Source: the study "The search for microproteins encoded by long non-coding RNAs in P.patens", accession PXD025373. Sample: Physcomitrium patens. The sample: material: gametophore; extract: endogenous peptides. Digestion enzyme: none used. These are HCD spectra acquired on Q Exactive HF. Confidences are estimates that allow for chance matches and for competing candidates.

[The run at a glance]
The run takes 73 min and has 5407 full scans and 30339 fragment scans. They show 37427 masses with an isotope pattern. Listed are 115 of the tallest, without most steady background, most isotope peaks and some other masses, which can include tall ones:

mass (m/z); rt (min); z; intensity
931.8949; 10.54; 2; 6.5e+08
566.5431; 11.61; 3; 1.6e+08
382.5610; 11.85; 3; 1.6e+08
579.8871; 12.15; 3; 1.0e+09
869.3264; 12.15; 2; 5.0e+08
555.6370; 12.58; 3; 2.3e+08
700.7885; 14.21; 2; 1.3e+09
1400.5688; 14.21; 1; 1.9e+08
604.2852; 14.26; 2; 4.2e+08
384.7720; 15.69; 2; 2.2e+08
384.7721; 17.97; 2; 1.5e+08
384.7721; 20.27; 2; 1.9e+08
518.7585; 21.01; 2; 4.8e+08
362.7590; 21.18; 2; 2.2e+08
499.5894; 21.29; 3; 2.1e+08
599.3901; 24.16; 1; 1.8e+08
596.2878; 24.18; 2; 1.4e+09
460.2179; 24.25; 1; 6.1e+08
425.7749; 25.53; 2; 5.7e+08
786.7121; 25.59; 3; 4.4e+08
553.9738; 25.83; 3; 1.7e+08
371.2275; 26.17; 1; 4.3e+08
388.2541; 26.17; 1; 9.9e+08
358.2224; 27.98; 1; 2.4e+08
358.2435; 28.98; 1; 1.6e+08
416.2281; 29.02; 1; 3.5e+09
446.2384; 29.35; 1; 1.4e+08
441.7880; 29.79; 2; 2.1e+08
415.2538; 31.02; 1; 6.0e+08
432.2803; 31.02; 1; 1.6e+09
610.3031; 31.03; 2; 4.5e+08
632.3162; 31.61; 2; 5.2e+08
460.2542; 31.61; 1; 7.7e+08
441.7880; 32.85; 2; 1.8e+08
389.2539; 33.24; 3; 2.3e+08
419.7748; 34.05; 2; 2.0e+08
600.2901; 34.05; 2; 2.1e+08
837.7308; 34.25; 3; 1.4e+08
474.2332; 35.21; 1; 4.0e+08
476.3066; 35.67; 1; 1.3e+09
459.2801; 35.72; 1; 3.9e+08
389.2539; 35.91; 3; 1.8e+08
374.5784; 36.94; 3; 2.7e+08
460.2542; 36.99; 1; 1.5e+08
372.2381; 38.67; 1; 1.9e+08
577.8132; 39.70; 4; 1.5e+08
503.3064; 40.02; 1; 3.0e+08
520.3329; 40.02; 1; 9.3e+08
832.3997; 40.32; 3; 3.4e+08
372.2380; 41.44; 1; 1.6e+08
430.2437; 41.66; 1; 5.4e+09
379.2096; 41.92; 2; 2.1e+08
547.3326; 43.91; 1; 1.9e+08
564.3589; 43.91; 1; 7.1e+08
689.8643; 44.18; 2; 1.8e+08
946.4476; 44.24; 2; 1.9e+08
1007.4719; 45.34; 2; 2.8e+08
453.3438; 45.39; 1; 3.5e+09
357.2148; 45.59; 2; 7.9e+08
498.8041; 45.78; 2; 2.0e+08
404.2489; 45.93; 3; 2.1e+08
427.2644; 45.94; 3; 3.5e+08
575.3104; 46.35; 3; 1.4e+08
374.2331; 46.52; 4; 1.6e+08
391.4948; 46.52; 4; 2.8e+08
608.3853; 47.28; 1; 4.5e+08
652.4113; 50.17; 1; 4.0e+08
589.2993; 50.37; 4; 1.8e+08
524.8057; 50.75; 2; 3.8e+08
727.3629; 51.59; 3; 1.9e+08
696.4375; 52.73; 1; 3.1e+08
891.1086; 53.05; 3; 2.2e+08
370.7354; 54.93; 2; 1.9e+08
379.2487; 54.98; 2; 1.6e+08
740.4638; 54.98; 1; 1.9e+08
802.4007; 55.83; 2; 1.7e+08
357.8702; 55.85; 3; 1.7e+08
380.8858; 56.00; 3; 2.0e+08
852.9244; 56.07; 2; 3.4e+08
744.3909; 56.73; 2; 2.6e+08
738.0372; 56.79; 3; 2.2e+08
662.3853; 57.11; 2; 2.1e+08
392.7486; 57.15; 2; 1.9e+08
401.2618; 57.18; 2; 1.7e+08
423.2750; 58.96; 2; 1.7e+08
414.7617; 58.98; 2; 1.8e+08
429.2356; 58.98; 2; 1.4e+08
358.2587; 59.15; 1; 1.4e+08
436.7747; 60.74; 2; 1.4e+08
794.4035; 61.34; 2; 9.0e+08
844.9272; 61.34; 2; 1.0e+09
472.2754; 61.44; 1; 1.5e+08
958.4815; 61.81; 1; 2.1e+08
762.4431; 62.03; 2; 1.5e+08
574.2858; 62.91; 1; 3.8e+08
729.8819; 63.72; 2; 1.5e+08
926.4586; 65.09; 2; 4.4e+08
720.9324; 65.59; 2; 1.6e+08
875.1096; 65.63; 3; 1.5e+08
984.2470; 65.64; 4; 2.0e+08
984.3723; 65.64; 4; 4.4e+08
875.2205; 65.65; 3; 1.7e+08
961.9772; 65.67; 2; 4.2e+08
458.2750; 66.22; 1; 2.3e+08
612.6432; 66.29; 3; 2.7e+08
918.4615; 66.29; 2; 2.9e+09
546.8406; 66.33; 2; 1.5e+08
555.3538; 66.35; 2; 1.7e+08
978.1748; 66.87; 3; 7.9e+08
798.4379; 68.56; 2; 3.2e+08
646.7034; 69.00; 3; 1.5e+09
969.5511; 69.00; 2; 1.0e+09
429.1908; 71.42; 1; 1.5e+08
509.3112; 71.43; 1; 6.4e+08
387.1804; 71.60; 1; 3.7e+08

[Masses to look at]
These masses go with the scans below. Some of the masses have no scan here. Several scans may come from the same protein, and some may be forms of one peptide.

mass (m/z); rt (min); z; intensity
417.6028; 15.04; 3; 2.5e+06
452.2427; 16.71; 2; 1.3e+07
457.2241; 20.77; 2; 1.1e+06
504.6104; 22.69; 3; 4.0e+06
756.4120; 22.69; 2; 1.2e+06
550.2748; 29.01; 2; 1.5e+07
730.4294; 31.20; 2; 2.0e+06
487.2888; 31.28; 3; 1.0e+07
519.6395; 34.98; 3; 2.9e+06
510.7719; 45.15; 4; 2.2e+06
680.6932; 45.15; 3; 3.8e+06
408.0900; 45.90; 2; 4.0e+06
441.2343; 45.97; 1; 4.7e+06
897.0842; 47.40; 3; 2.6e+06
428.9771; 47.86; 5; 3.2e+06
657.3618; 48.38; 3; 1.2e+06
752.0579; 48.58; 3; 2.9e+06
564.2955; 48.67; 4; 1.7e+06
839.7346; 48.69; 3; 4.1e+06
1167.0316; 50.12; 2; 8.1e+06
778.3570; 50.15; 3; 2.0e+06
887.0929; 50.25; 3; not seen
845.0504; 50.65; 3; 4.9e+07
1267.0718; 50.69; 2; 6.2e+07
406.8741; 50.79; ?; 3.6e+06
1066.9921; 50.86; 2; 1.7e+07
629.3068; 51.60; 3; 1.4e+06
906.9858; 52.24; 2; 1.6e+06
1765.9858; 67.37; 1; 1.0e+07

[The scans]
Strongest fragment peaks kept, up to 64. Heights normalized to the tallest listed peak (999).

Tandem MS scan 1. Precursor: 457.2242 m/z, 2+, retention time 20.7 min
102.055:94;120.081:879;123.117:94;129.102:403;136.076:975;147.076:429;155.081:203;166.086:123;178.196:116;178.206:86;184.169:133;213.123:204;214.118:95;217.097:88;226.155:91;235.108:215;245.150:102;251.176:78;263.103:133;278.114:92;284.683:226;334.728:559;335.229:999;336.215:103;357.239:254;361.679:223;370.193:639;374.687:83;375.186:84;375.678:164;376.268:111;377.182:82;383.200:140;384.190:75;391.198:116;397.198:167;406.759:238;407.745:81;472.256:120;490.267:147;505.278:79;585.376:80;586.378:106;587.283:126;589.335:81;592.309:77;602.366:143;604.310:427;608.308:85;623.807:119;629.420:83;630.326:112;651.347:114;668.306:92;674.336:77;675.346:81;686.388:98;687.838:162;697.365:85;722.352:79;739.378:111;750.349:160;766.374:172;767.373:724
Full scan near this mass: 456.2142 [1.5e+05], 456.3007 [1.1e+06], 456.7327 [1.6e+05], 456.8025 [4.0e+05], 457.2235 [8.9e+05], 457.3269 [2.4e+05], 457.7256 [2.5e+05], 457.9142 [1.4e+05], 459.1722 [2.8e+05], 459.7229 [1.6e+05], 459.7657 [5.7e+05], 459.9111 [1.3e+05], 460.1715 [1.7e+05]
Best match: FDKVNYAG [high]
Peak assignments: 120.081: imm. F | 136.076: imm. Y | 147.076: y2 | 214.118: internal-VN | 235.108: a2 | 263.103: b2 | 278.114: internal-NY | 374.687: y7-H2O 2+ | 375.186: b6-H2O 2+ | 375.678: b6-NH3 2+ | 377.182: internal-VNY | 384.190: b6 2+ | 391.198: b3 | 472.256: b4-H2O | 490.267: b4 | 505.278: internal-KVNY | 587.283: b5-NH3 | 604.310: b5 | 651.347: y6 | 739.378: a6 | 750.349: b6-NH3 | 766.374: y7 | 767.373: b6

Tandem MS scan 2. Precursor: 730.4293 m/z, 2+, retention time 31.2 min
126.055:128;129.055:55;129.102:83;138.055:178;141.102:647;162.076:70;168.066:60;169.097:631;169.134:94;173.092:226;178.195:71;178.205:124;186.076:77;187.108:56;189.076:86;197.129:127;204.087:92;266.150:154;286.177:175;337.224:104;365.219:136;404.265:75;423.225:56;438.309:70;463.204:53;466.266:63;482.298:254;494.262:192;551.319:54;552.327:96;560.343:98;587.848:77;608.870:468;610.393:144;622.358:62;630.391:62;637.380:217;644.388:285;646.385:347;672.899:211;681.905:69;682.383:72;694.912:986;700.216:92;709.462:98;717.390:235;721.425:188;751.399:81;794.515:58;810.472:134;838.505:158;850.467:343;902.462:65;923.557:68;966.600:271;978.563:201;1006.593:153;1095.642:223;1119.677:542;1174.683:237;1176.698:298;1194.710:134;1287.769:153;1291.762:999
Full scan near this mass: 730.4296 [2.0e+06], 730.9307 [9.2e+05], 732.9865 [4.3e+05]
Best match: APPVEKEVKPVIGP [very high]
Peak assignments: 141.102: a2 | 169.097: b2 | 169.134: internal-PV-CO | 173.092: y2 | 197.129: internal-PV | 266.150: b3 | 286.177: y3 | 337.224: a4 | 365.219: b4 | 423.225: internal-PPVE | 438.309: internal-KPVI | 466.266: a5 | 482.298: y5 | 494.262: b5 | 551.319: internal-PPVEK | 587.848: b11 2+ | 610.393: y6 | 622.358: b6 | 637.380: y12-H2O 2+ | 644.388: b12 2+ | 646.385: y12 2+ | 672.899: b13 2+ | 682.383: internal-PVEKEV | 694.912: y13 2+ | 709.462: y7 | 721.425: precursor-H2O 2+ | 751.399: b7 | 838.505: y8 | 850.467: b8 | 966.600: y9 | 978.563: b9 | 1095.642: y10 | 1174.683: b11 | 1176.698: y11-H2O | 1194.710: y11 | 1287.769: b12 | 1291.762: y12

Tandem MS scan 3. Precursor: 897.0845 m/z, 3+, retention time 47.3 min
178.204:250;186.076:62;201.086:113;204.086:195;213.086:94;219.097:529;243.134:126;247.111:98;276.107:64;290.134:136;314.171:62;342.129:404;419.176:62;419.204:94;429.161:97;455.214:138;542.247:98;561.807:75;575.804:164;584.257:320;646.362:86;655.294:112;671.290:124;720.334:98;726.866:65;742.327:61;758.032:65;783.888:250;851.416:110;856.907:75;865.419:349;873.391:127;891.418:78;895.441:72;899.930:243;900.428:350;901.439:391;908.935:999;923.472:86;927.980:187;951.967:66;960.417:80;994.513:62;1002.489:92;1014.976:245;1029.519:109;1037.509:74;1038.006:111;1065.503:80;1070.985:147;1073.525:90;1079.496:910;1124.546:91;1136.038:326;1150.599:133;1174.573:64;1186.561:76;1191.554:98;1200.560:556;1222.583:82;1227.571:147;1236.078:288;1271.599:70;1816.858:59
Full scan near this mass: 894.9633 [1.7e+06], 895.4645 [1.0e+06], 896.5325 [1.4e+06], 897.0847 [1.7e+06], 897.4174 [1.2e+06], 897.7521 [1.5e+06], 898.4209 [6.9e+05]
Best match: RFDKVNYAGVSTNNYSPDELEAAE [very high]
Peak assignments: 201.086: y2-H2O | 213.086: internal-PD | 219.097: y2 | 243.134: internal-EL | 290.134: y3 | 314.171: internal-LEA | 342.129: internal-PDE | 419.176: y4 | 419.204: b3 | 429.161: internal-SPDE | 455.214: internal-PDEL | 575.804: b10 2+ | 584.257: internal-PDELE | 646.362: b5 | 655.294: internal-PDELEA | 726.866: b13 2+ | 783.888: b14 2+ | 856.907: b15-NH3 2+ | 865.419: b15 2+ | 873.391: y8 | 891.418: precursor-NH3 3+ | 899.930: b16-H2O 2+ | 900.428: b16-NH3 2+ | 908.935: b16 2+ | 923.472: b7 | 960.417: y9 | 994.513: b8 | 1014.976: b18 2+ | 1070.985: b19-NH3 2+ | 1079.496: b19 2+ | 1136.038: b20 2+ | 1150.599: b10 | 1191.554: b21-H2O 2+ | 1200.560: b21 2+ | 1227.571: b22-NH3 2+ | 1236.078: b22 2+ | 1271.599: b23 2+ | 1816.858: b16

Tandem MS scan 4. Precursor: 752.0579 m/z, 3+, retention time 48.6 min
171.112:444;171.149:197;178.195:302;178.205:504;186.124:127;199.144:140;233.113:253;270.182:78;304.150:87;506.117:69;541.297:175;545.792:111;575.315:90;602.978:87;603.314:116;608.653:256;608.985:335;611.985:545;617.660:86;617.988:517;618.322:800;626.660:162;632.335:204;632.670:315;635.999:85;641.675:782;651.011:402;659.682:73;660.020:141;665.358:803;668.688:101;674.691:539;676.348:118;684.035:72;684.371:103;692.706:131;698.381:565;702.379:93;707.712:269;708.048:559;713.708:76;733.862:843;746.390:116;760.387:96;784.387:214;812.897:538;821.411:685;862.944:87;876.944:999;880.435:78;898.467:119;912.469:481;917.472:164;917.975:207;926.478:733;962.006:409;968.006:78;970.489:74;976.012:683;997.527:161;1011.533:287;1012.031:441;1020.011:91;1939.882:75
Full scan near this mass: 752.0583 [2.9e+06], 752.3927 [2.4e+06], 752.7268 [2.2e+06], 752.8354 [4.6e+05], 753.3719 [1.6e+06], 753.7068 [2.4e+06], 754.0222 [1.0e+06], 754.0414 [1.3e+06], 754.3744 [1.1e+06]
Best match: VLRRESYWFNDTGKVVAVD [very high]
Peak assignments: 233.113: y2 | 270.182: internal-VVA | 304.150: y3 | 545.792: b8 2+ | 676.348: b10 2+ | 733.862: b11 2+ | 746.390: precursor-NH3 3+ | 784.387: b12 2+ | 812.897: b13 2+ | 876.944: b14 2+ | 917.472: b15-H2O 2+ | 917.975: b15-H2O 2+ iso1 | 926.478: b15 2+ | 976.012: b16 2+ | 1011.533: b17 2+ | 1012.031: b17 2+ iso1

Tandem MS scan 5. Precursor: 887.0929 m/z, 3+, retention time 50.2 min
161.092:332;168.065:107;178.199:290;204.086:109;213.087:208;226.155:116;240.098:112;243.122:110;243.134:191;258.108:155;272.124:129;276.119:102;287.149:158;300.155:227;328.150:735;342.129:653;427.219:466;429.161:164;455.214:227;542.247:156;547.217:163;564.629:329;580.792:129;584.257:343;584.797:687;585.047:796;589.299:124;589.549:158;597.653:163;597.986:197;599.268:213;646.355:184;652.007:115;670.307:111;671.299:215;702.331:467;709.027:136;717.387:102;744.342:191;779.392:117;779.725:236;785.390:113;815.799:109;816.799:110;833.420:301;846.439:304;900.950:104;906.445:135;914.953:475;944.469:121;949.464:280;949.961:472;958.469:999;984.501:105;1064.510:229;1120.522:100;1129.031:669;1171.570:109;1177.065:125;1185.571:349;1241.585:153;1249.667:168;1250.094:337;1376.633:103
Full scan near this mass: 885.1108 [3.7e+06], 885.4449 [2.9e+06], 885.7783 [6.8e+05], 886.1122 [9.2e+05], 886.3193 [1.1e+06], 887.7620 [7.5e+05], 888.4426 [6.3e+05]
Best match: VRFDKVNYAGVSTNNYSPDELEAA [high]
Peak assignments: 161.092: y2 | 272.124: y3-H2O | 342.129: internal-PDE | 429.161: internal-SPDE | 455.214: internal-PDEL | 584.257: internal-PDELE | 744.342: y7 | 833.420: b15 2+ | 906.445: b16-NH3 2+ | 914.953: b16 2+ | 949.464: b17-H2O 2+ | 949.961: b17-NH3 2+ | 958.469: b17 2+ | 1064.510: b19 2+ | 1120.522: b20-NH3 2+ | 1129.031: b20 2+ | 1177.065: b21-NH3 2+ | 1185.571: b21 2+ | 1241.585: b22-NH3 2+ | 1249.667: b11 | 1250.094: b22 2+

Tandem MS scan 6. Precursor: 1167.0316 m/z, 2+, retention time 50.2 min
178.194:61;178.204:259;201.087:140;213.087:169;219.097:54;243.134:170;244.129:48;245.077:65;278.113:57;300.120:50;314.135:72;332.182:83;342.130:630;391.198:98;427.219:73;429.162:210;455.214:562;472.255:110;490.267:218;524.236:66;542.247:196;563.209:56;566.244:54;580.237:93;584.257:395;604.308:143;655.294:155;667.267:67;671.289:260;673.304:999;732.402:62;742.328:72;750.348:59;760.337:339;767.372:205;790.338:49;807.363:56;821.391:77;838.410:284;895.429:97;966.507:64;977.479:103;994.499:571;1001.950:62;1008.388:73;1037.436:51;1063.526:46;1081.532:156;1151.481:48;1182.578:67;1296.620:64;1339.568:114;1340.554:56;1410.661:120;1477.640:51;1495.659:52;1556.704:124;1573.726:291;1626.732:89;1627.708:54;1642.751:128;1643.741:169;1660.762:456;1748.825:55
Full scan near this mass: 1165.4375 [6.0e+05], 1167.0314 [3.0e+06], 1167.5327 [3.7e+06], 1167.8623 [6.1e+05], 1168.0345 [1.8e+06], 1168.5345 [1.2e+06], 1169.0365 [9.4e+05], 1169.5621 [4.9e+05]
Compared with scan 1, the neutral mass is about 1419.61 Da heavier. Shared peaks include that scan's b3, b4, b5 and b6.
Best match: FDKVNYAGVSTNNYSPDELEA [very high]
Peak assignments: 201.087: y2-H2O | 213.087: internal-PD | 219.097: y2 | 243.134: internal-EL | 244.129: internal-DK | 245.077: internal-DE | 278.113: internal-NY | 300.120: internal-SPD | 332.182: y3 | 342.130: internal-PDE | 391.198: b3 | 429.162: internal-SPDE | 455.214: internal-PDEL | 472.255: b4-H2O | 490.267: b4 | 584.257: internal-PDELE | 604.308: b5 | 655.294: y6-H2O | 673.304: y6 | 742.328: y7-H2O | 750.348: b6-NH3 | 760.337: y7 | 767.372: b6 | 821.391: b7-NH3 | 838.410: b7 | 895.429: b8 | 966.507: a9 | 977.479: b9-NH3 | 994.499: b9 | 1037.436: y9 | 1063.526: b10-H2O | 1081.532: b10 | 1151.481: y10 | 1182.578: b11 | 1296.620: b12 | 1339.568: y12 | 1410.661: b13 | 1477.640: y14-H2O | 1495.659: y14 | 1556.704: b14-NH3 | 1573.726: b14 | 1642.751: b15-H2O | 1643.741: b15-NH3 | 1660.762: b15

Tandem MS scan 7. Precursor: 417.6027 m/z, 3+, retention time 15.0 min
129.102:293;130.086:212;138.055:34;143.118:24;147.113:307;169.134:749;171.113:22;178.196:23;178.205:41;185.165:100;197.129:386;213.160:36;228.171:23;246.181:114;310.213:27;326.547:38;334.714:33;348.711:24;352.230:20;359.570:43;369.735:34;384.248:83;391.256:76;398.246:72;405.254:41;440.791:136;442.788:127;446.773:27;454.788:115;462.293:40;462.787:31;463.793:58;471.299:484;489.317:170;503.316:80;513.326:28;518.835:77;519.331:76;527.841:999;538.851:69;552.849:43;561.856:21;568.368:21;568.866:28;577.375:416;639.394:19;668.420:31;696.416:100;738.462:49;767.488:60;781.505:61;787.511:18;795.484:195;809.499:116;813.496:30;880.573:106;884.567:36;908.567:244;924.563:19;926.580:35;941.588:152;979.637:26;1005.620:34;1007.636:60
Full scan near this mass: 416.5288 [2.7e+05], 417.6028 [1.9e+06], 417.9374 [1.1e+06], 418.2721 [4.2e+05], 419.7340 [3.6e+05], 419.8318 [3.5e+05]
Best match: PVIGPKRGSIVK [very high]
Peak assignments: 129.102: y1-H2O | 130.086: y1-NH3 | 143.118: internal-IG-CO | 147.113: y1 | 169.134: a2 | 171.113: internal-IG | 185.165: internal-VI-CO | 197.129: b2 | 213.160: internal-VI | 228.171: y2-H2O | 246.181: y2 | 310.213: b3 | 352.230: y10 3+ | 442.788: y8 2+ | 446.773: b9 2+ | 462.293: y9-H2O 2+ | 462.787: y9-NH3 2+ | 471.299: y9 2+ | 503.316: y5 | 518.835: y10-H2O 2+ | 519.331: y10-NH3 2+ | 527.841: y10 2+ | 552.849: b11 2+ | 568.368: y11-H2O 2+ | 568.866: y11-NH3 2+ | 577.375: y11 2+ | 639.394: internal-PKRGSI | 787.511: y7 | 884.567: y8 | 924.563: y9-NH3 | 941.588: y9 | 1005.620: b10

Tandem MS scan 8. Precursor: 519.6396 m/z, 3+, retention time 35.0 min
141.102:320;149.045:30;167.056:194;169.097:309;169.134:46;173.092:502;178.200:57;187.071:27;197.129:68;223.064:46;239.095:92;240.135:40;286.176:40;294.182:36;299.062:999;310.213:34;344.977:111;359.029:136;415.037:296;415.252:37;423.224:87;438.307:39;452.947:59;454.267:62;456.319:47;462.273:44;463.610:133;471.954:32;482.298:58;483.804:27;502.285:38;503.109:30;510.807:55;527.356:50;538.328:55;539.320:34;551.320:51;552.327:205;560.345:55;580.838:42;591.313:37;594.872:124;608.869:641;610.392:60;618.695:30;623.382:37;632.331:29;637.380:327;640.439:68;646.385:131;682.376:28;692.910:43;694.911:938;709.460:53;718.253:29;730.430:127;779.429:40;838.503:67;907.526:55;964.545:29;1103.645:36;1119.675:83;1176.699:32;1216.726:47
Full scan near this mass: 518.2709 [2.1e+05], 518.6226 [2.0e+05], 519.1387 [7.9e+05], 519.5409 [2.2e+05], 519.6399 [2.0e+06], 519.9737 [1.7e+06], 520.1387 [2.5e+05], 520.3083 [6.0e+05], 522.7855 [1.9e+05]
Against scan 2, this peptide measures about 97.05 Da heavier. Shared peaks include that scan's y2, y3, y5, y6, y7, y8, y12 2+ and y13 2+. Shifted by that mass, divided by the ion's charge: scan 2's b4 to 462.273 (b5 here), b5 to 591.313 (b6 here), b12 2+ to 692.910 (b13 2+ here).
Best match: PAPPVEKEVKPVIGP [very high]
Peak assignments: 141.102: a2 | 169.097: b2 | 169.134: internal-PV-CO | 173.092: y2 | 197.129: internal-PV | 286.176: y3 | 294.182: internal-PPV | 310.213: internal-PVI | 423.224: internal-PPVE | 438.307: internal-KPVI | 454.267: internal-PVEK | 462.273: b5 | 463.610: y13 3+ | 482.298: y5 | 483.804: y9 2+ | 539.320: y10-H2O 2+ | 551.320: internal-PPVEK | 591.313: b6 | 610.392: y6 | 637.380: y12-H2O 2+ | 646.385: y12 2+ | 682.376: internal-PVEKEV | 692.910: b13 2+ | 694.911: y13 2+ | 709.460: y7 | 730.430: y14 2+ | 838.503: y8 | 1176.699: y11-H2O

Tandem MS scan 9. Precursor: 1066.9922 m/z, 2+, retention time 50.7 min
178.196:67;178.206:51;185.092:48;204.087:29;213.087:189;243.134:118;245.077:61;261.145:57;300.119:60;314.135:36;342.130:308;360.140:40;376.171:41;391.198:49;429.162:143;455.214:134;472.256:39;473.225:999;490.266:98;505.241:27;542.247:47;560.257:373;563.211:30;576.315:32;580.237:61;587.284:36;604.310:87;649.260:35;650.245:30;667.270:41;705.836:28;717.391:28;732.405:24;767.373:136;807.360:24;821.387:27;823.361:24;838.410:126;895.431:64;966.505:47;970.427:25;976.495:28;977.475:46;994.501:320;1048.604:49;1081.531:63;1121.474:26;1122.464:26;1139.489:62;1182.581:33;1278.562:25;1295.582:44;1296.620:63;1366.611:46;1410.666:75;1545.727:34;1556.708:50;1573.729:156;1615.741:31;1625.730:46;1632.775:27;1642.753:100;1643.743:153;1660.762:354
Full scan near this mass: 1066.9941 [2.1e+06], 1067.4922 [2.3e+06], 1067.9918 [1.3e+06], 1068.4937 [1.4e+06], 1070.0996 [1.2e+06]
Against scan 6, this peptide measures about 200.08 Da lighter. Shared peaks include scan 6's b8, b9, b10, b11, b12, b13, b14 and b15. Moved by the same mass: that scan's y6 to 473.225 (y4 here), y7 to 560.257 (y5 here), y12 to 1139.489 (y10 here), y14 to 1295.582 (y12 here).
Best match: FDKVNYAGVSTNNYSPDEL [very high]
Peak assignments: 185.092: internal-SP | 213.087: internal-PD | 243.134: y2-H2O | 245.077: internal-DE | 261.145: y2 | 300.119: internal-SPD | 342.130: internal-PDE | 376.171: y3 | 391.198: b3 | 429.162: internal-SPDE | 455.214: y4-H2O | 472.256: b4-H2O | 473.225: y4 | 490.266: b4 | 542.247: y5-H2O | 560.257: y5 | 576.315: a5 | 587.284: b5-NH3 | 604.310: b5 | 705.836: b13 2+ | 767.373: b6 | 821.387: b7-NH3 | 838.410: b7 | 895.431: b8 | 966.505: a9 | 976.495: b9-H2O | 977.475: b9-NH3 | 994.501: b9 | 1081.531: b10 | 1121.474: y10-H2O | 1122.464: y10-NH3 | 1139.489: y10 | 1182.581: b11 | 1295.582: y12 | 1296.620: b12 | 1366.611: y13 | 1410.666: b13 | 1545.727: a14 | 1556.708: b14-NH3 | 1573.729: b14 | 1632.775: a15 | 1642.753: b15-H2O | 1643.743: b15-H2O iso1 | 1660.762: b15

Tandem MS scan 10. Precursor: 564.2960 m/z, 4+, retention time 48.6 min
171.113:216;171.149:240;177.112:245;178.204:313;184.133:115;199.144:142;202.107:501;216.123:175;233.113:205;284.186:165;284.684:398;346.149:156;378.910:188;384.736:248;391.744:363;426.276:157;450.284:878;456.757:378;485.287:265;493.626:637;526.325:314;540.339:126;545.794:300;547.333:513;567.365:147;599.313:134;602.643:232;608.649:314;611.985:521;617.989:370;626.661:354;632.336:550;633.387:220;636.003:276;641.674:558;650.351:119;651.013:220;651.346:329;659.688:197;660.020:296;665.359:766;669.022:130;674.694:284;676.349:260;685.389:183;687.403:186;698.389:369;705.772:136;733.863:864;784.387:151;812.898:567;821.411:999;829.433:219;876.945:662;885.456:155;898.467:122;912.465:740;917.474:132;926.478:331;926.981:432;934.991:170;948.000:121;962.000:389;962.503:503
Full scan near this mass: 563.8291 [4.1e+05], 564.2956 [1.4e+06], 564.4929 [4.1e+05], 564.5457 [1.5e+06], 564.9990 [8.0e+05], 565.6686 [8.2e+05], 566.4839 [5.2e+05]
The same neutral mass as scan 4, at another charge and at about the same time. The peaks in common include that scan's b8 2+, b10 2+, b11 2+, b12 2+, b13 2+, b14 2+, b15 2+ and y2.
Best match: VLRRESYWFNDTGKVVAVD [very high]
Peak assignments: 233.113: y2 | 545.794: b8 2+ | 617.989: b15 3+ | 651.013: b16 3+ | 651.346: b16 3+ iso1 | 674.694: b17 3+ | 676.349: b10 2+ | 687.403: y7 | 733.863: b11 2+ | 784.387: b12 2+ | 812.898: b13 2+ | 876.945: b14 2+ | 917.474: b15-H2O 2+ | 926.478: b15 2+ | 926.981: b15 2+ iso1

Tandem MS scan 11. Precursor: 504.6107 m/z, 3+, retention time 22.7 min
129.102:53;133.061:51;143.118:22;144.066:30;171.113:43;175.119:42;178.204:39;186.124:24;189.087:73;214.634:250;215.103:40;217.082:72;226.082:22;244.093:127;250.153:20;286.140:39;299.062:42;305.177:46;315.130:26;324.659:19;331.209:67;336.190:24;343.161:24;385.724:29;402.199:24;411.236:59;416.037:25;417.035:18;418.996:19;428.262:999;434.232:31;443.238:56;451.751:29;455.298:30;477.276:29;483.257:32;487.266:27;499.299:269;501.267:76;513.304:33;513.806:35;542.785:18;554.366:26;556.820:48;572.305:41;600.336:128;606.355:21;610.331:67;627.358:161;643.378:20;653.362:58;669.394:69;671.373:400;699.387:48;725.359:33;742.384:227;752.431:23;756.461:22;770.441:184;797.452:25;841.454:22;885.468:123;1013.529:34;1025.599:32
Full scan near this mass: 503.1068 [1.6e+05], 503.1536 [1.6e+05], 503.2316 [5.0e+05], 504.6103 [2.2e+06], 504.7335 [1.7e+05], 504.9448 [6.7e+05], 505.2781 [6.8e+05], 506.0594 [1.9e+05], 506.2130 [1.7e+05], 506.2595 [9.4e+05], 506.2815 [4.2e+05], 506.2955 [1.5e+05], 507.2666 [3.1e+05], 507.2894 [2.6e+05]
Best match: DTGKVVAVDQAPGVR [very high]
Peak assignments: 143.118: internal-VA-CO | 171.113: internal-VA | 175.119: y1 | 186.124: internal-GK | 189.087: a2 | 214.634: y4 2+ | 215.103: internal-VD | 217.082: b2 | 244.093: internal-DQ | 250.153: y5 2+ | 286.140: internal-AVD | 315.130: internal-DQA | 331.209: y3 | 336.190: b7 2+ | 343.161: internal-VDQ | 385.724: b8 2+ | 402.199: b4 | 411.236: y4-NH3 | 428.262: y4 | 434.232: b9-H2O 2+ | 443.238: b9 2+ | 483.257: b5-H2O | 499.299: y5 | 501.267: b5 | 542.785: b11 2+ | 600.336: b6 | 610.331: y6-NH3 | 627.358: y6 | 643.378: a7 | 653.362: b7-H2O | 671.373: b7 | 725.359: y7-NH3 | 742.384: y7 | 752.431: b8-H2O | 770.441: b8 | 841.454: y8 | 885.468: b9 | 1013.529: b10

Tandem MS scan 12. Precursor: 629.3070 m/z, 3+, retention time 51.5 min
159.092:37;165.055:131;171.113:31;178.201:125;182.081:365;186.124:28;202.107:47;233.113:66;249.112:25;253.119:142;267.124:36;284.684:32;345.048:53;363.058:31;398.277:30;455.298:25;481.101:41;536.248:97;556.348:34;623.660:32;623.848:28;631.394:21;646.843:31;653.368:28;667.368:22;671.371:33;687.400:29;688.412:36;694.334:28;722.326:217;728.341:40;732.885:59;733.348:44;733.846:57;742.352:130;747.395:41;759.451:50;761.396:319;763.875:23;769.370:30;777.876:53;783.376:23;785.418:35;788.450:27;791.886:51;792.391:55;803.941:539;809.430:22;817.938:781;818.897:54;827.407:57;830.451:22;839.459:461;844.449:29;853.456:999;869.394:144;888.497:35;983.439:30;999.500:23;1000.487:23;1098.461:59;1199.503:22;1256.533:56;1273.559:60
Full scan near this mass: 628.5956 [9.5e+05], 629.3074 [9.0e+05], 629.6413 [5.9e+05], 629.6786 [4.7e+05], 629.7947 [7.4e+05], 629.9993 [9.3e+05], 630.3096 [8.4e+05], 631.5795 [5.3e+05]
Against scan 4, the neutral mass is about 368.25 Da lighter. Recurring here: that scan's y2. Moved by the same mass, divided by the ion's charge: that scan's b15 2+ to 742.352 (b12 2+ here), b16 2+ to 791.886 (b13 2+ here), b17 2+ to 827.407 (b14 2+ here).
Best match: RESYWFNDTGKVVAVD [very high]
Peak assignments: 159.092: imm. W | 233.113: y2 | 536.248: b4 | 687.400: y7 | 694.334: a5 | 722.326: b5 | 733.348: b12-H2O 2+ | 733.846: b12-NH3 2+ | 742.352: b12 2+ | 783.376: b13-NH3 2+ | 788.450: y8 | 791.886: b13 2+ | 792.391: b13 2+ iso1 | 818.897: b14-NH3 2+ | 827.407: b14 2+ | 869.394: b6 | 983.439: b7 | 1000.487: y10-NH3 | 1098.461: b8 | 1199.503: b9 | 1256.533: b10
Probably co-isolated: VRVYLGAETTRSMGLAY, charge 3, m/z 629.66; its peaks: 182.081: y1 | 253.119: y2 | 631.394: b5 | 688.412: b6 | 759.451: b7 | 888.497: b8

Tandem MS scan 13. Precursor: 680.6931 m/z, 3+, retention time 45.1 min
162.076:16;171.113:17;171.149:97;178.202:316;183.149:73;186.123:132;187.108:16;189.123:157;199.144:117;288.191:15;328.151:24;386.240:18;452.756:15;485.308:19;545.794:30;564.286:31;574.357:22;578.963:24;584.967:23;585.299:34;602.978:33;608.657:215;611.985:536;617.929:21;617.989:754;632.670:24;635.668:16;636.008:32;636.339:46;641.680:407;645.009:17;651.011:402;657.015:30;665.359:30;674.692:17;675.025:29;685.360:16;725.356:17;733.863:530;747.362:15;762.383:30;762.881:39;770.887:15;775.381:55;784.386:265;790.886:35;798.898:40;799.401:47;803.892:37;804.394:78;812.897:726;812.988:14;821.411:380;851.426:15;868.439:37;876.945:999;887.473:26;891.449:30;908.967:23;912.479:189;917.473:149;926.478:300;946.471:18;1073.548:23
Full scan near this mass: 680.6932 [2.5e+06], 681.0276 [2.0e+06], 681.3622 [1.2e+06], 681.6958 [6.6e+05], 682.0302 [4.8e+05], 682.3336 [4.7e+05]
Compared with scan 4, this peptide measures about 214.09 Da lighter. Shared peaks include that scan's b8 2+, b11 2+, b12 2+, b13 2+, b14 2+ and b15 2+.
Best match: VLRRESYWFNDTGKVVA [high]
Peak assignments: 171.113: y2-H2O | 171.149: internal-VV-CO | 186.123: internal-GK | 189.123: y2 | 199.144: internal-VV | 288.191: y3 | 386.240: internal-TGKV | 452.756: b7 2+ | 545.794: b8 2+ | 574.357: y6 | 674.692: precursor-H2O 3+ | 675.025: precursor-NH3 3+ | 725.356: b11-NH3 2+ | 733.863: b11 2+ | 775.381: b12-H2O 2+ | 784.386: b12 2+ | 803.892: b13-H2O 2+ | 812.897: b13 2+ | 868.439: b14-NH3 2+ | 876.945: b14 2+ | 887.473: b7-NH3 | 917.473: b15-H2O 2+ | 926.478: b15 2+ | 1073.548: b8-NH3

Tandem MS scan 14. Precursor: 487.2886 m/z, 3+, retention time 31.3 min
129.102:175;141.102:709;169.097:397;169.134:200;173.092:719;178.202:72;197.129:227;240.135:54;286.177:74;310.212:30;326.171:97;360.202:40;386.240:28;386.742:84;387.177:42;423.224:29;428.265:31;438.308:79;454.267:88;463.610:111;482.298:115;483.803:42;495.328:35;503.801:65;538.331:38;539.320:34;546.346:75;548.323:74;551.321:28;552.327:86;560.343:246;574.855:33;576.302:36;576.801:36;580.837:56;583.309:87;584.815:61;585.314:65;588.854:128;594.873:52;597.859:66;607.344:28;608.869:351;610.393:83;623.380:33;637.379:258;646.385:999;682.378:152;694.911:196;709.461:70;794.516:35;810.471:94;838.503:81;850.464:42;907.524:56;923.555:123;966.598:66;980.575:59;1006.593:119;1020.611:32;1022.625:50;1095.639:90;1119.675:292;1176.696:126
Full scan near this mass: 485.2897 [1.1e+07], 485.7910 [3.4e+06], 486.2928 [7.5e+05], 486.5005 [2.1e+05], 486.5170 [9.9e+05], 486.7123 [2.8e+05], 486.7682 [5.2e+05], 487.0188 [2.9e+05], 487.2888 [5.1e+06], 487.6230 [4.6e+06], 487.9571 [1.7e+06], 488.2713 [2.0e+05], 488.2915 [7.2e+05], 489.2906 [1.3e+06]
Same neutral mass as scan 2, at another charge and at about the same time. Recurring here: that scan's y5, y6, y7, y8, y9, y10, y12 2+ and y13 2+.
Best match: APPVEKEVKPVIGP [very high]
Peak assignments: 141.102: a2 | 169.097: b2 | 169.134: internal-PV-CO | 173.092: y2 | 197.129: internal-PV | 286.177: y3 | 310.212: internal-PVI | 326.171: internal-PVE | 423.224: internal-PPVE | 438.308: internal-KPVI | 454.267: internal-PVEK | 463.610: y13 3+ | 482.298: y5 | 483.803: y9 2+ | 539.320: y10-H2O 2+ | 548.323: y10 2+ | 551.321: internal-PPVEK | 583.309: internal-PVEKE | 588.854: y11-H2O 2+ | 597.859: y11 2+ | 610.393: y6 | 637.379: y12-H2O 2+ | 646.385: y12 2+ | 682.378: internal-PVEKEV | 694.911: y13 2+ | 709.461: y7 | 838.503: y8 | 850.464: b8 | 966.598: y9 | 1095.639: y10 | 1176.696: y11-H2O

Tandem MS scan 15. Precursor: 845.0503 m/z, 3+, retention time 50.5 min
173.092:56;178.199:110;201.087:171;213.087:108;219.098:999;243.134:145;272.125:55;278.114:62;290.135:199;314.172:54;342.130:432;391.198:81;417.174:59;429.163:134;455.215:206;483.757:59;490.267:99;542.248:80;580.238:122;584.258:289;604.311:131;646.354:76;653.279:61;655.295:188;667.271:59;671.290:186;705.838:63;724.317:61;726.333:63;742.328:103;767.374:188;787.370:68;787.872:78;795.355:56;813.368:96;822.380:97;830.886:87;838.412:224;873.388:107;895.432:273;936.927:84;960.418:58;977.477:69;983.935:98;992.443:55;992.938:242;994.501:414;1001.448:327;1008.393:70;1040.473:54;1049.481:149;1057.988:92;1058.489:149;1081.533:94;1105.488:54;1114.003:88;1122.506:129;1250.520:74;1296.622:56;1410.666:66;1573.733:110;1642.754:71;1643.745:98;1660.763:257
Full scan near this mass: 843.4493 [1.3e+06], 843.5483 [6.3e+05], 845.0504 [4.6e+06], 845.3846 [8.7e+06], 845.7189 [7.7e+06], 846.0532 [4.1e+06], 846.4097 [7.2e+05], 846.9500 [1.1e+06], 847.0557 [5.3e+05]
Relative to scan 3, the neutral mass is about 156.10 Da lighter. Recurring here: that scan's y2, y3, y8 and y9. Moved by the same mass, divided by the ion's charge: that scan's b5 to 490.267 (b4 here), b7 to 767.374 (b6 here), b8 to 838.412 (b7 here), b10 to 994.501 (b9 here), b14 2+ to 705.838 (b13 2+ here).
Best match: FDKVNYAGVSTNNYSPDELEAAE [very high]
Peak assignments: 201.087: y2-H2O | 213.087: internal-PD | 219.098: y2 | 243.134: internal-EL | 272.125: y3-H2O | 278.114: internal-NY | 290.135: y3 | 314.172: internal-LEA | 342.130: internal-PDE | 391.198: b3 | 417.174: internal-STNN | 429.163: internal-SPDE | 455.215: internal-PDEL | 490.267: b4 | 584.258: internal-PDELE | 604.311: b5 | 655.295: internal-PDELEA | 705.838: b13 2+ | 767.374: b6 | 787.370: b14 2+ | 787.872: b14 2+ iso1 | 822.380: b15-NH3 2+ | 830.886: b15 2+ | 838.412: b7 | 873.388: y8 | 895.432: b8 | 936.927: b17 2+ | 960.418: y9 | 977.477: b9-NH3 | 992.443: b18-H2O 2+ | 992.938: b18-NH3 2+ | 994.501: b9 | 1001.448: b18 2+ | 1049.481: b19-NH3 2+ | 1057.988: b19 2+ | 1058.489: b19 2+ iso1 | 1081.533: b10 | 1114.003: b20-NH3 2+ | 1122.506: b20 2+ | 1296.622: b12 | 1410.666: b13 | 1573.733: b14 | 1642.754: b15-H2O | 1643.745: b15-NH3 | 1660.763: b15

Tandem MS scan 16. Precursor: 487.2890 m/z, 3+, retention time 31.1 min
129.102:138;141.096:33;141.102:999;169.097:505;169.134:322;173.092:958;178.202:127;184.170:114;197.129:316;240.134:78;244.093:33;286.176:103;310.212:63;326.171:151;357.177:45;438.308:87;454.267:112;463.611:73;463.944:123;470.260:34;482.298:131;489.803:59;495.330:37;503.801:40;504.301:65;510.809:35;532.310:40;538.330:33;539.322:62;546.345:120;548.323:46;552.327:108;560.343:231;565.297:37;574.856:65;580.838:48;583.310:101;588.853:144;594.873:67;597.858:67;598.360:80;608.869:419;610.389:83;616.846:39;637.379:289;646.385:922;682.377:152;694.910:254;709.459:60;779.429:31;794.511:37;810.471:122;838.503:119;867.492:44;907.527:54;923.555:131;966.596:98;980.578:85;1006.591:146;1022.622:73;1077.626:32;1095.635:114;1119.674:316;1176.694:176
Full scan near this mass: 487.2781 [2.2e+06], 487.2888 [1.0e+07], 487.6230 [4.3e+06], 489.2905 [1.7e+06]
The same neutral mass as scan 2, in a different charge state and at about the same time. Recurring here: scan 2's y5, y6, y7, y8, y9, y10, y12 2+ and y13 2+.
Best match: APPVEKEVKPVIGP [very high]
Peak assignments: 141.102: a2 | 169.097: b2 | 169.134: internal-PV-CO | 173.092: y2 | 197.129: internal-PV | 286.176: y3 | 310.212: internal-PVI | 326.171: internal-PVE | 438.308: internal-KPVI | 454.267: internal-PVEK | 463.611: y13 3+ | 463.944: y13 3+ iso1 | 482.298: y5 | 539.322: y10-H2O 2+ | 548.323: y10 2+ | 583.310: internal-PVEKE | 588.853: y11-H2O 2+ | 597.858: y11 2+ | 598.360: y11 2+ iso1 | 610.389: y6 | 637.379: y12-H2O 2+ | 646.385: y12 2+ | 682.377: internal-PVEKEV | 694.910: y13 2+ | 709.459: y7 | 838.503: y8 | 966.596: y9 | 1077.626: y10-H2O | 1095.635: y10 | 1176.694: y11-H2O

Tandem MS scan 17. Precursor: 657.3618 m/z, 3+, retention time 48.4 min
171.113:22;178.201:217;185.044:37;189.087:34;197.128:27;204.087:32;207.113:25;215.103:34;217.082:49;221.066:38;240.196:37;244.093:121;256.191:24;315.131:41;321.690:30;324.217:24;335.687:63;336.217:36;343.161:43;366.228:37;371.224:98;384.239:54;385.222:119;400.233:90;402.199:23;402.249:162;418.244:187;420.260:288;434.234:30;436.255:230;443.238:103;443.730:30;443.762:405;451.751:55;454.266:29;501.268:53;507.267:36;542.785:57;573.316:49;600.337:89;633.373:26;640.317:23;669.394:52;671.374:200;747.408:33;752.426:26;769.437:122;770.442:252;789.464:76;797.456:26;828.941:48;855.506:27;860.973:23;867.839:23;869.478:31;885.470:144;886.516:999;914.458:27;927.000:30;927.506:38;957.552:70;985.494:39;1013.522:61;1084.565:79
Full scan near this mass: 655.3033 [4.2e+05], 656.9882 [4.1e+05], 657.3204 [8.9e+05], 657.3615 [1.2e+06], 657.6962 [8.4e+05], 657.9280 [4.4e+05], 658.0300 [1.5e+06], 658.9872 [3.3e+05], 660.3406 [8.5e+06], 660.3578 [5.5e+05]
Relative to scan 11, the neutral mass is about 458.25 Da heavier. The peaks in common include that scan's b5, b6, b7, b8, b9, b9 2+, b10 and b11 2+. Shifted by that mass, divided by the ion's charge: scan 11's y1 to 633.373 (y5 here), y3 to 789.464 (y7 here), y4 to 886.516 (y8 here), y4 2+ to 443.762 (y8 2+ here), y5 to 957.552 (y9 here).
Best match: DTGKVVAVDQAPGVRYPVV [very high]
Peak assignments: 171.113: internal-VA | 189.087: a2 | 197.128: internal-PV | 215.103: internal-VD | 217.082: b2 | 244.093: internal-DQ | 315.131: internal-DQA | 343.161: internal-VDQ | 402.199: b4 | 434.234: b9-H2O 2+ | 443.238: b9 2+ | 443.762: y8 2+ | 501.268: b5 | 507.267: b10 2+ | 542.785: b11 2+ | 573.316: internal-PGVRY | 600.337: b6 | 633.373: y5 | 671.374: b7 | 747.408: b15 2+ | 752.426: b8-H2O | 770.442: b8 | 789.464: y7 | 828.941: b16 2+ | 885.470: b9 | 886.516: y8 | 927.000: b18 2+ | 927.506: b18 2+ iso1 | 957.552: y9 | 1013.522: b10 | 1084.565: b11

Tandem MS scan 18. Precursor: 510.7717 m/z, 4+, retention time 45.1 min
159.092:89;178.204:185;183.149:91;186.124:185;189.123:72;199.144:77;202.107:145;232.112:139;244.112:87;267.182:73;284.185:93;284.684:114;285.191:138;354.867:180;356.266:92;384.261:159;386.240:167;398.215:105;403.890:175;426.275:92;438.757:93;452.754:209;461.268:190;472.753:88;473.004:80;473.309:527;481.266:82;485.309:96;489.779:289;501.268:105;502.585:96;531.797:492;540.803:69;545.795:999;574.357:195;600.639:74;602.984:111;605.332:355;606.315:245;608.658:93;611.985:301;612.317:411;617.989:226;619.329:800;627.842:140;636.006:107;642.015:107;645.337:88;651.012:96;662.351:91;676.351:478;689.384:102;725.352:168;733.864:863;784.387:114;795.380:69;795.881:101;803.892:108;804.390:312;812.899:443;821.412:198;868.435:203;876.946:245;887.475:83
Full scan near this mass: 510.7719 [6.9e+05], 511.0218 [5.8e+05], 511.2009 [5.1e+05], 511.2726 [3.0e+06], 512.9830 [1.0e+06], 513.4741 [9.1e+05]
Same neutral mass as scan 13, at another charge and at about the same time. The peaks in common include that scan's b7 2+, b8 2+, b11 2+, b12 2+, b13 2+, b14 2+, y2 and y6.
Best match: VLRRESYWFNDTGKVVA [very high]
Peak assignments: 159.092: imm. W | 186.124: internal-GK | 189.123: y2 | 199.144: internal-VV | 285.191: internal-GKV | 384.261: internal-GKVV | 386.240: internal-TGKV | 452.754: b7 2+ | 473.309: y5 | 545.795: b8 2+ | 574.357: y6 | 617.989: b15 3+ | 619.329: b9 2+ | 651.012: b16 3+ | 676.351: b10 2+ | 689.384: y7 | 725.352: b11-NH3 2+ | 733.864: b11 2+ | 784.387: b12 2+ | 803.892: b13-H2O 2+ | 804.390: b13-NH3 2+ | 812.899: b13 2+ | 868.435: b14-NH3 2+ | 876.946: b14 2+ | 887.475: b7-NH3

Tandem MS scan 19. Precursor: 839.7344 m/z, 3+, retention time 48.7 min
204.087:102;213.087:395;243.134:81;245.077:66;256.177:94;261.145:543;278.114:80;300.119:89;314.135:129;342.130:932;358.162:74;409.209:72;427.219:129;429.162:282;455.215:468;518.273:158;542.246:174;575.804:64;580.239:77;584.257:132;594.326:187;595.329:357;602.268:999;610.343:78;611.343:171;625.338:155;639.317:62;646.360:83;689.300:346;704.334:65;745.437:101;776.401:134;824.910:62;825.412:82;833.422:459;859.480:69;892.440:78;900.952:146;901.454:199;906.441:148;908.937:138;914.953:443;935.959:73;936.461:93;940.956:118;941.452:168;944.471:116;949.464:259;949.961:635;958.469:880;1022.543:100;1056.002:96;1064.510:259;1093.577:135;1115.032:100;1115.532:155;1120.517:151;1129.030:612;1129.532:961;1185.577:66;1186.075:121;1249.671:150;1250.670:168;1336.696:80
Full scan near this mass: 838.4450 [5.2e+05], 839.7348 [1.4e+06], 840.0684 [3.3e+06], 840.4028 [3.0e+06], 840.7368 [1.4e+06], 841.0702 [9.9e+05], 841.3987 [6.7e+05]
Compared with scan 5, this peptide measures about 142.08 Da lighter. Shared peaks include scan 5's b11, b15 2+, b16 2+, b17 2+, b19 2+, b20 2+ and b21 2+. Moved by the same mass: that scan's y7 to 602.268 (y5 here).
Best match: VRFDKVNYAGVSTNNYSPDELE [very high]
Peak assignments: 213.087: internal-PD | 243.134: y2-H2O | 245.077: internal-DE | 256.177: b2 | 261.145: y2 | 278.114: internal-NY | 300.119: internal-SPD | 342.130: internal-PDE | 358.162: internal-DEL | 429.162: internal-SPDE | 455.215: internal-PDEL | 518.273: b4 | 575.804: b10 2+ | 584.257: y5-H2O | 602.268: y5 | 625.338: b11 2+ | 689.300: y6 | 745.437: b6 | 776.401: b14 2+ | 824.910: b15-NH3 2+ | 825.412: b15-NH3 2+ iso1 | 833.422: b15 2+ | 859.480: b7 | 906.441: b16-NH3 2+ | 914.953: b16 2+ | 949.464: b17-H2O 2+ | 949.961: b17-NH3 2+ | 958.469: b17 2+ | 1022.543: b8 | 1056.002: b19-NH3 2+ | 1064.510: b19 2+ | 1093.577: b9 | 1120.517: b20-NH3 2+ | 1129.030: b20 2+ | 1129.532: b20 2+ iso1 | 1185.577: b21 2+ | 1186.075: b21 2+ iso1 | 1249.671: b11 | 1250.670: b11 iso1 | 1336.696: b12

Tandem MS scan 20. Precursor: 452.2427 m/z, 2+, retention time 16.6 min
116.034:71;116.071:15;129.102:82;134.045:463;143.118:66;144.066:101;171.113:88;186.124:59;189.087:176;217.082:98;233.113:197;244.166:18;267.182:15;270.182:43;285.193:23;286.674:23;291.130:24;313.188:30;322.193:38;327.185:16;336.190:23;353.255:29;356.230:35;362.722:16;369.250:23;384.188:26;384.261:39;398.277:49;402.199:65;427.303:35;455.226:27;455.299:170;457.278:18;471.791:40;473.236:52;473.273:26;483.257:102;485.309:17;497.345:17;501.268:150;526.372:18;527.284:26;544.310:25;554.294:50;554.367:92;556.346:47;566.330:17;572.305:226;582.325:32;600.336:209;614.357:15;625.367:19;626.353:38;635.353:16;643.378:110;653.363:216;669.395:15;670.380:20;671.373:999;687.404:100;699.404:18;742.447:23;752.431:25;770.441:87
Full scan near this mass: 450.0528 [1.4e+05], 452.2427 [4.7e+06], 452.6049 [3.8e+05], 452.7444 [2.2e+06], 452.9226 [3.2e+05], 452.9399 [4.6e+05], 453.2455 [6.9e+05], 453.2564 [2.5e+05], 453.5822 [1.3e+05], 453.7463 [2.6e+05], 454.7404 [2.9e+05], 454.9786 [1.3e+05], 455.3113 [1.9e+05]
Against scan 11, the neutral mass is about 608.34 Da lighter. Recurring here: scan 11's b2, b4, b5, b6, b7, b7 2+ and b8. Moved by the same mass: that scan's y7 to 134.045 (y1 here), y8 to 233.113 (y2 here).
Best match: DTGKVVAVD [high]
Peak assignments: 116.034: y1-H2O | 134.045: y1 | 143.118: internal-VA-CO | 171.113: internal-VA | 186.124: internal-GK | 189.087: a2 | 217.082: b2 | 233.113: y2 | 270.182: internal-VVA | 285.193: internal-GKV | 327.185: b7-H2O 2+ | 336.190: b7 2+ | 369.250: internal-VVAV | 384.188: b4-H2O | 384.261: internal-GKVV | 398.277: internal-KVVA | 402.199: b4 | 473.273: a5 | 483.257: b5-H2O | 501.268: b5 | 582.325: b6-H2O | 600.336: b6 | 643.378: a7 | 653.363: b7-H2O | 669.395: y7-H2O | 670.380: y7-NH3 | 671.373: b7 | 687.404: y7 | 742.447: a8 | 752.431: b8-H2O | 770.441: b8

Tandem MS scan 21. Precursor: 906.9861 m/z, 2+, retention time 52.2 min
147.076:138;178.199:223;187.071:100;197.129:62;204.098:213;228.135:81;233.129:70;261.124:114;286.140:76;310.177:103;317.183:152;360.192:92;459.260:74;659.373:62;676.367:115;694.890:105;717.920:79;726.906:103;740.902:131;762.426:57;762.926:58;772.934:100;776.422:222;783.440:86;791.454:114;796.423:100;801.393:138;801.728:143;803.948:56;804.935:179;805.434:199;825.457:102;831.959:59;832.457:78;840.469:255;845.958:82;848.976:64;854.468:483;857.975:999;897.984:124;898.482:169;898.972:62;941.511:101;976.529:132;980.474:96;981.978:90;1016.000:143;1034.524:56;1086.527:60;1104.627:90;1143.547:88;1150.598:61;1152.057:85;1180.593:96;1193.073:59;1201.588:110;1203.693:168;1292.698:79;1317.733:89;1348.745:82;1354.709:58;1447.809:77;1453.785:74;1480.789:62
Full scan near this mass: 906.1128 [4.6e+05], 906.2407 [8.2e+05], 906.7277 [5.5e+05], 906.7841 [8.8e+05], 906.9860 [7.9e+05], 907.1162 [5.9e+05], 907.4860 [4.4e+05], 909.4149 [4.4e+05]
Best match: YPVVVRFDKVNYAGVS [very high]
Peak assignments: 228.135: internal-AGV | 233.129: a2 | 261.124: b2 | 360.192: b3 | 459.260: b4 | 659.373: b11 2+ | 740.902: b12 2+ | 776.422: b13 2+ | 796.423: b14-NH3 2+ | 804.935: b14 2+ | 805.434: b14 2+ iso1 | 825.457: y15 2+ | 845.958: b15-NH3 2+ | 854.468: b15 2+ | 897.984: precursor-H2O 2+ | 898.482: precursor-NH3 2+ | 976.529: b8 | 1104.627: b9 | 1203.693: b10 | 1317.733: b11 | 1354.709: y12 | 1453.785: y13 | 1480.789: b12

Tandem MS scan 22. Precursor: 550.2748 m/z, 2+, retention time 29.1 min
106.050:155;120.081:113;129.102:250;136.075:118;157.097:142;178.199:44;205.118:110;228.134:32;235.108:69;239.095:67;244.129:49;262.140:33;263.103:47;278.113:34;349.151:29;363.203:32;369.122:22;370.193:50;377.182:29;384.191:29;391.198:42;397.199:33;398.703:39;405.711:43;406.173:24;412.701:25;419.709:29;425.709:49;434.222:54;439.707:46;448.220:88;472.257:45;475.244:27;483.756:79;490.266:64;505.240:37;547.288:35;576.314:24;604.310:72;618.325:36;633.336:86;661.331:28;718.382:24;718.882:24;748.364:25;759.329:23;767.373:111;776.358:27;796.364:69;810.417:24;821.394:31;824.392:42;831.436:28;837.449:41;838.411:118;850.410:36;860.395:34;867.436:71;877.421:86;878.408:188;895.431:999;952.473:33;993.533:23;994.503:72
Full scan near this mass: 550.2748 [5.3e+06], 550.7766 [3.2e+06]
Against scan 1, this peptide measures about 186.10 Da heavier. The peaks in common include that scan's b2, b3, b4, b5, b6 and b6 2+. Moved by the same mass: scan 1's y6 to 837.449 (y8 here), y7 to 952.473 (y9 here).
Best match: FDKVNYAGVS [very high]
Peak assignments: 106.050: y1 | 120.081: imm. F | 129.102: internal-GV-CO | 136.075: imm. Y | 157.097: internal-GV | 205.118: y2 | 228.134: internal-AGV | 235.108: a2 | 244.129: y3-H2O | 262.140: y3 | 263.103: b2 | 278.113: internal-NY | 349.151: internal-NYA | 363.203: a3 | 377.182: internal-VNY | 384.191: b6 2+ | 391.198: b3 | 406.173: internal-NYAG | 419.709: b7 2+ | 439.707: b8-NH3 2+ | 448.220: b8 2+ | 472.257: b4-H2O | 490.266: b4 | 576.314: a5 | 604.310: b5 | 767.373: b6 | 810.417: a7 | 837.449: y8 | 838.411: b7 | 867.436: a8 | 877.421: b8-H2O | 878.408: b8-NH3 | 895.431: b8 | 952.473: y9 | 994.503: b9

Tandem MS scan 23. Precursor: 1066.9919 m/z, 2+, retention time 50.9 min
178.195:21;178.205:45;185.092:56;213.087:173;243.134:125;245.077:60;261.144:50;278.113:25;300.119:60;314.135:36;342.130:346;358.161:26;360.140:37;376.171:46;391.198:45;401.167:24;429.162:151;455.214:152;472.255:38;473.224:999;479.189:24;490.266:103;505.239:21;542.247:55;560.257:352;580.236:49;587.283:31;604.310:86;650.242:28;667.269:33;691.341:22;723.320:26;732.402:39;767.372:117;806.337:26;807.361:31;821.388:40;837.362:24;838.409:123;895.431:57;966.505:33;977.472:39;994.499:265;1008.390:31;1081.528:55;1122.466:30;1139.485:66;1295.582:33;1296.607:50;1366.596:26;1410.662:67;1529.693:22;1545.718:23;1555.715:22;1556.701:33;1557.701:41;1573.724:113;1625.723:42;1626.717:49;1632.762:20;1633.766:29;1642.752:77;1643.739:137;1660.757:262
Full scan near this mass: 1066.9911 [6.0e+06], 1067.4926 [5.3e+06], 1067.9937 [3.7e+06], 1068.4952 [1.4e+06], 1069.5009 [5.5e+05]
The same precursor as scan 9 and at about the same time. Recurring here: that scan's b14, b15, y2, y3, y4, y5, y10 and y12.
Best match: FDKVNYAGVSTNNYSPDEL [very high]
Peak assignments: 185.092: internal-SP | 213.087: internal-PD | 243.134: y2-H2O | 245.077: internal-DE | 261.144: y2 | 278.113: internal-NY | 300.119: internal-SPD | 342.130: internal-PDE | 358.161: y3-H2O | 376.171: y3 | 391.198: b3 | 429.162: internal-SPDE | 455.214: y4-H2O | 472.255: b4-H2O | 473.224: y4 | 479.189: internal-NNYS | 490.266: b4 | 542.247: y5-H2O | 560.257: y5 | 587.283: b5-NH3 | 604.310: b5 | 723.320: y6 | 767.372: b6 | 821.388: b7-NH3 | 837.362: y7 | 838.409: b7 | 895.431: b8 | 966.505: a9 | 977.472: b9-NH3 | 994.499: b9 | 1081.528: b10 | 1122.466: y10-NH3 | 1139.485: y10 | 1295.582: y12 | 1410.662: b13 | 1555.715: b14-H2O | 1556.701: b14-NH3 | 1557.701: b14-NH3 iso1 | 1573.724: b14 | 1632.762: a15 | 1633.766: a15 iso1 | 1642.752: b15-H2O | 1660.757: b15

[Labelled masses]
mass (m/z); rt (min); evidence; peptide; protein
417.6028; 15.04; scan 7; PVIGPKRGSIVK; Uncharacterized protein (A0A2K1IKE2)
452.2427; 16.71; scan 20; DTGKVVAVD; Uncharacterized protein (A0A2K1IKE2)
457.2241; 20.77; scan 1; FDKVNYAG; Uncharacterized protein (A0A2K1IKE2)
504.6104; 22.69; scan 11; DTGKVVAVDQAPGVR; Uncharacterized protein (A0A2K1IKE2)
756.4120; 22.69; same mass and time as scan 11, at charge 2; DTGKVVAVDQAPGVR; Uncharacterized protein (A0A2K1IKE2)
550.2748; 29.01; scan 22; FDKVNYAGVS; Uncharacterized protein (A0A2K1IKE2)
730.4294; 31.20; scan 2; APPVEKEVKPVIGP; Uncharacterized protein (A0A2K1IKE2)
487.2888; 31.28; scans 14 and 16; APPVEKEVKPVIGP; Uncharacterized protein (A0A2K1IKE2)
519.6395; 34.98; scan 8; PAPPVEKEVKPVIGP; Uncharacterized protein (A0A2K1IKE2)
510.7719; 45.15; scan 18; VLRRESYWFNDTGKVVA; Uncharacterized protein (A0A2K1IKE2)
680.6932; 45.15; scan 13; VLRRESYWFNDTGKVVA; Uncharacterized protein (A0A2K1IKE2)
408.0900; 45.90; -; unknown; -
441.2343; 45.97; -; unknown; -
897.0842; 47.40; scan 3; RFDKVNYAGVSTNNYSPDELEAAE; Uncharacterized protein (A0A2K1IKE2)
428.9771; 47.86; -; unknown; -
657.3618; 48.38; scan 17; DTGKVVAVDQAPGVRYPVV; Uncharacterized protein (A0A2K1IKE2)
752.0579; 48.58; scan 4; VLRRESYWFNDTGKVVAVD; Uncharacterized protein (A0A2K1IKE2)
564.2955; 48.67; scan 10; VLRRESYWFNDTGKVVAVD; Uncharacterized protein (A0A2K1IKE2)
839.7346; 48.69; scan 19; VRFDKVNYAGVSTNNYSPDELE; Uncharacterized protein (A0A2K1IKE2)
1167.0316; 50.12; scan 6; FDKVNYAGVSTNNYSPDELEA; Uncharacterized protein (A0A2K1IKE2)
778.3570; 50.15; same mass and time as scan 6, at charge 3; FDKVNYAGVSTNNYSPDELEA; Uncharacterized protein (A0A2K1IKE2)
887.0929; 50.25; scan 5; VRFDKVNYAGVSTNNYSPDELEAA; Uncharacterized protein (A0A2K1IKE2)
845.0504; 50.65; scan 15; FDKVNYAGVSTNNYSPDELEAAE; Uncharacterized protein (A0A2K1IKE2)
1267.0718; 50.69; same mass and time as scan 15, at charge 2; FDKVNYAGVSTNNYSPDELEAAE; Uncharacterized protein (A0A2K1IKE2)
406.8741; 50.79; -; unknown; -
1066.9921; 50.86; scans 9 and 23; FDKVNYAGVSTNNYSPDEL; Uncharacterized protein (A0A2K1IKE2)
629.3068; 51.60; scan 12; RESYWFNDTGKVVAVD; Uncharacterized protein (A0A2K1IKE2)
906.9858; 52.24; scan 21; YPVVVRFDKVNYAGVS; Uncharacterized protein (A0A2K1IKE2)
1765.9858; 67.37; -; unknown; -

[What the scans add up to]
- Scans 1, 2, 3, 4, 5, 6, 7, 8, 9, 10, 11, 12, 13, 14, 15, 16, 17, 18, 19, 20, 21, 22 and 23: 18 peptides of Uncharacterized protein (LOC112275967, A0A2K1IKE2). These scans cover residues 59-134 of its 134 residues.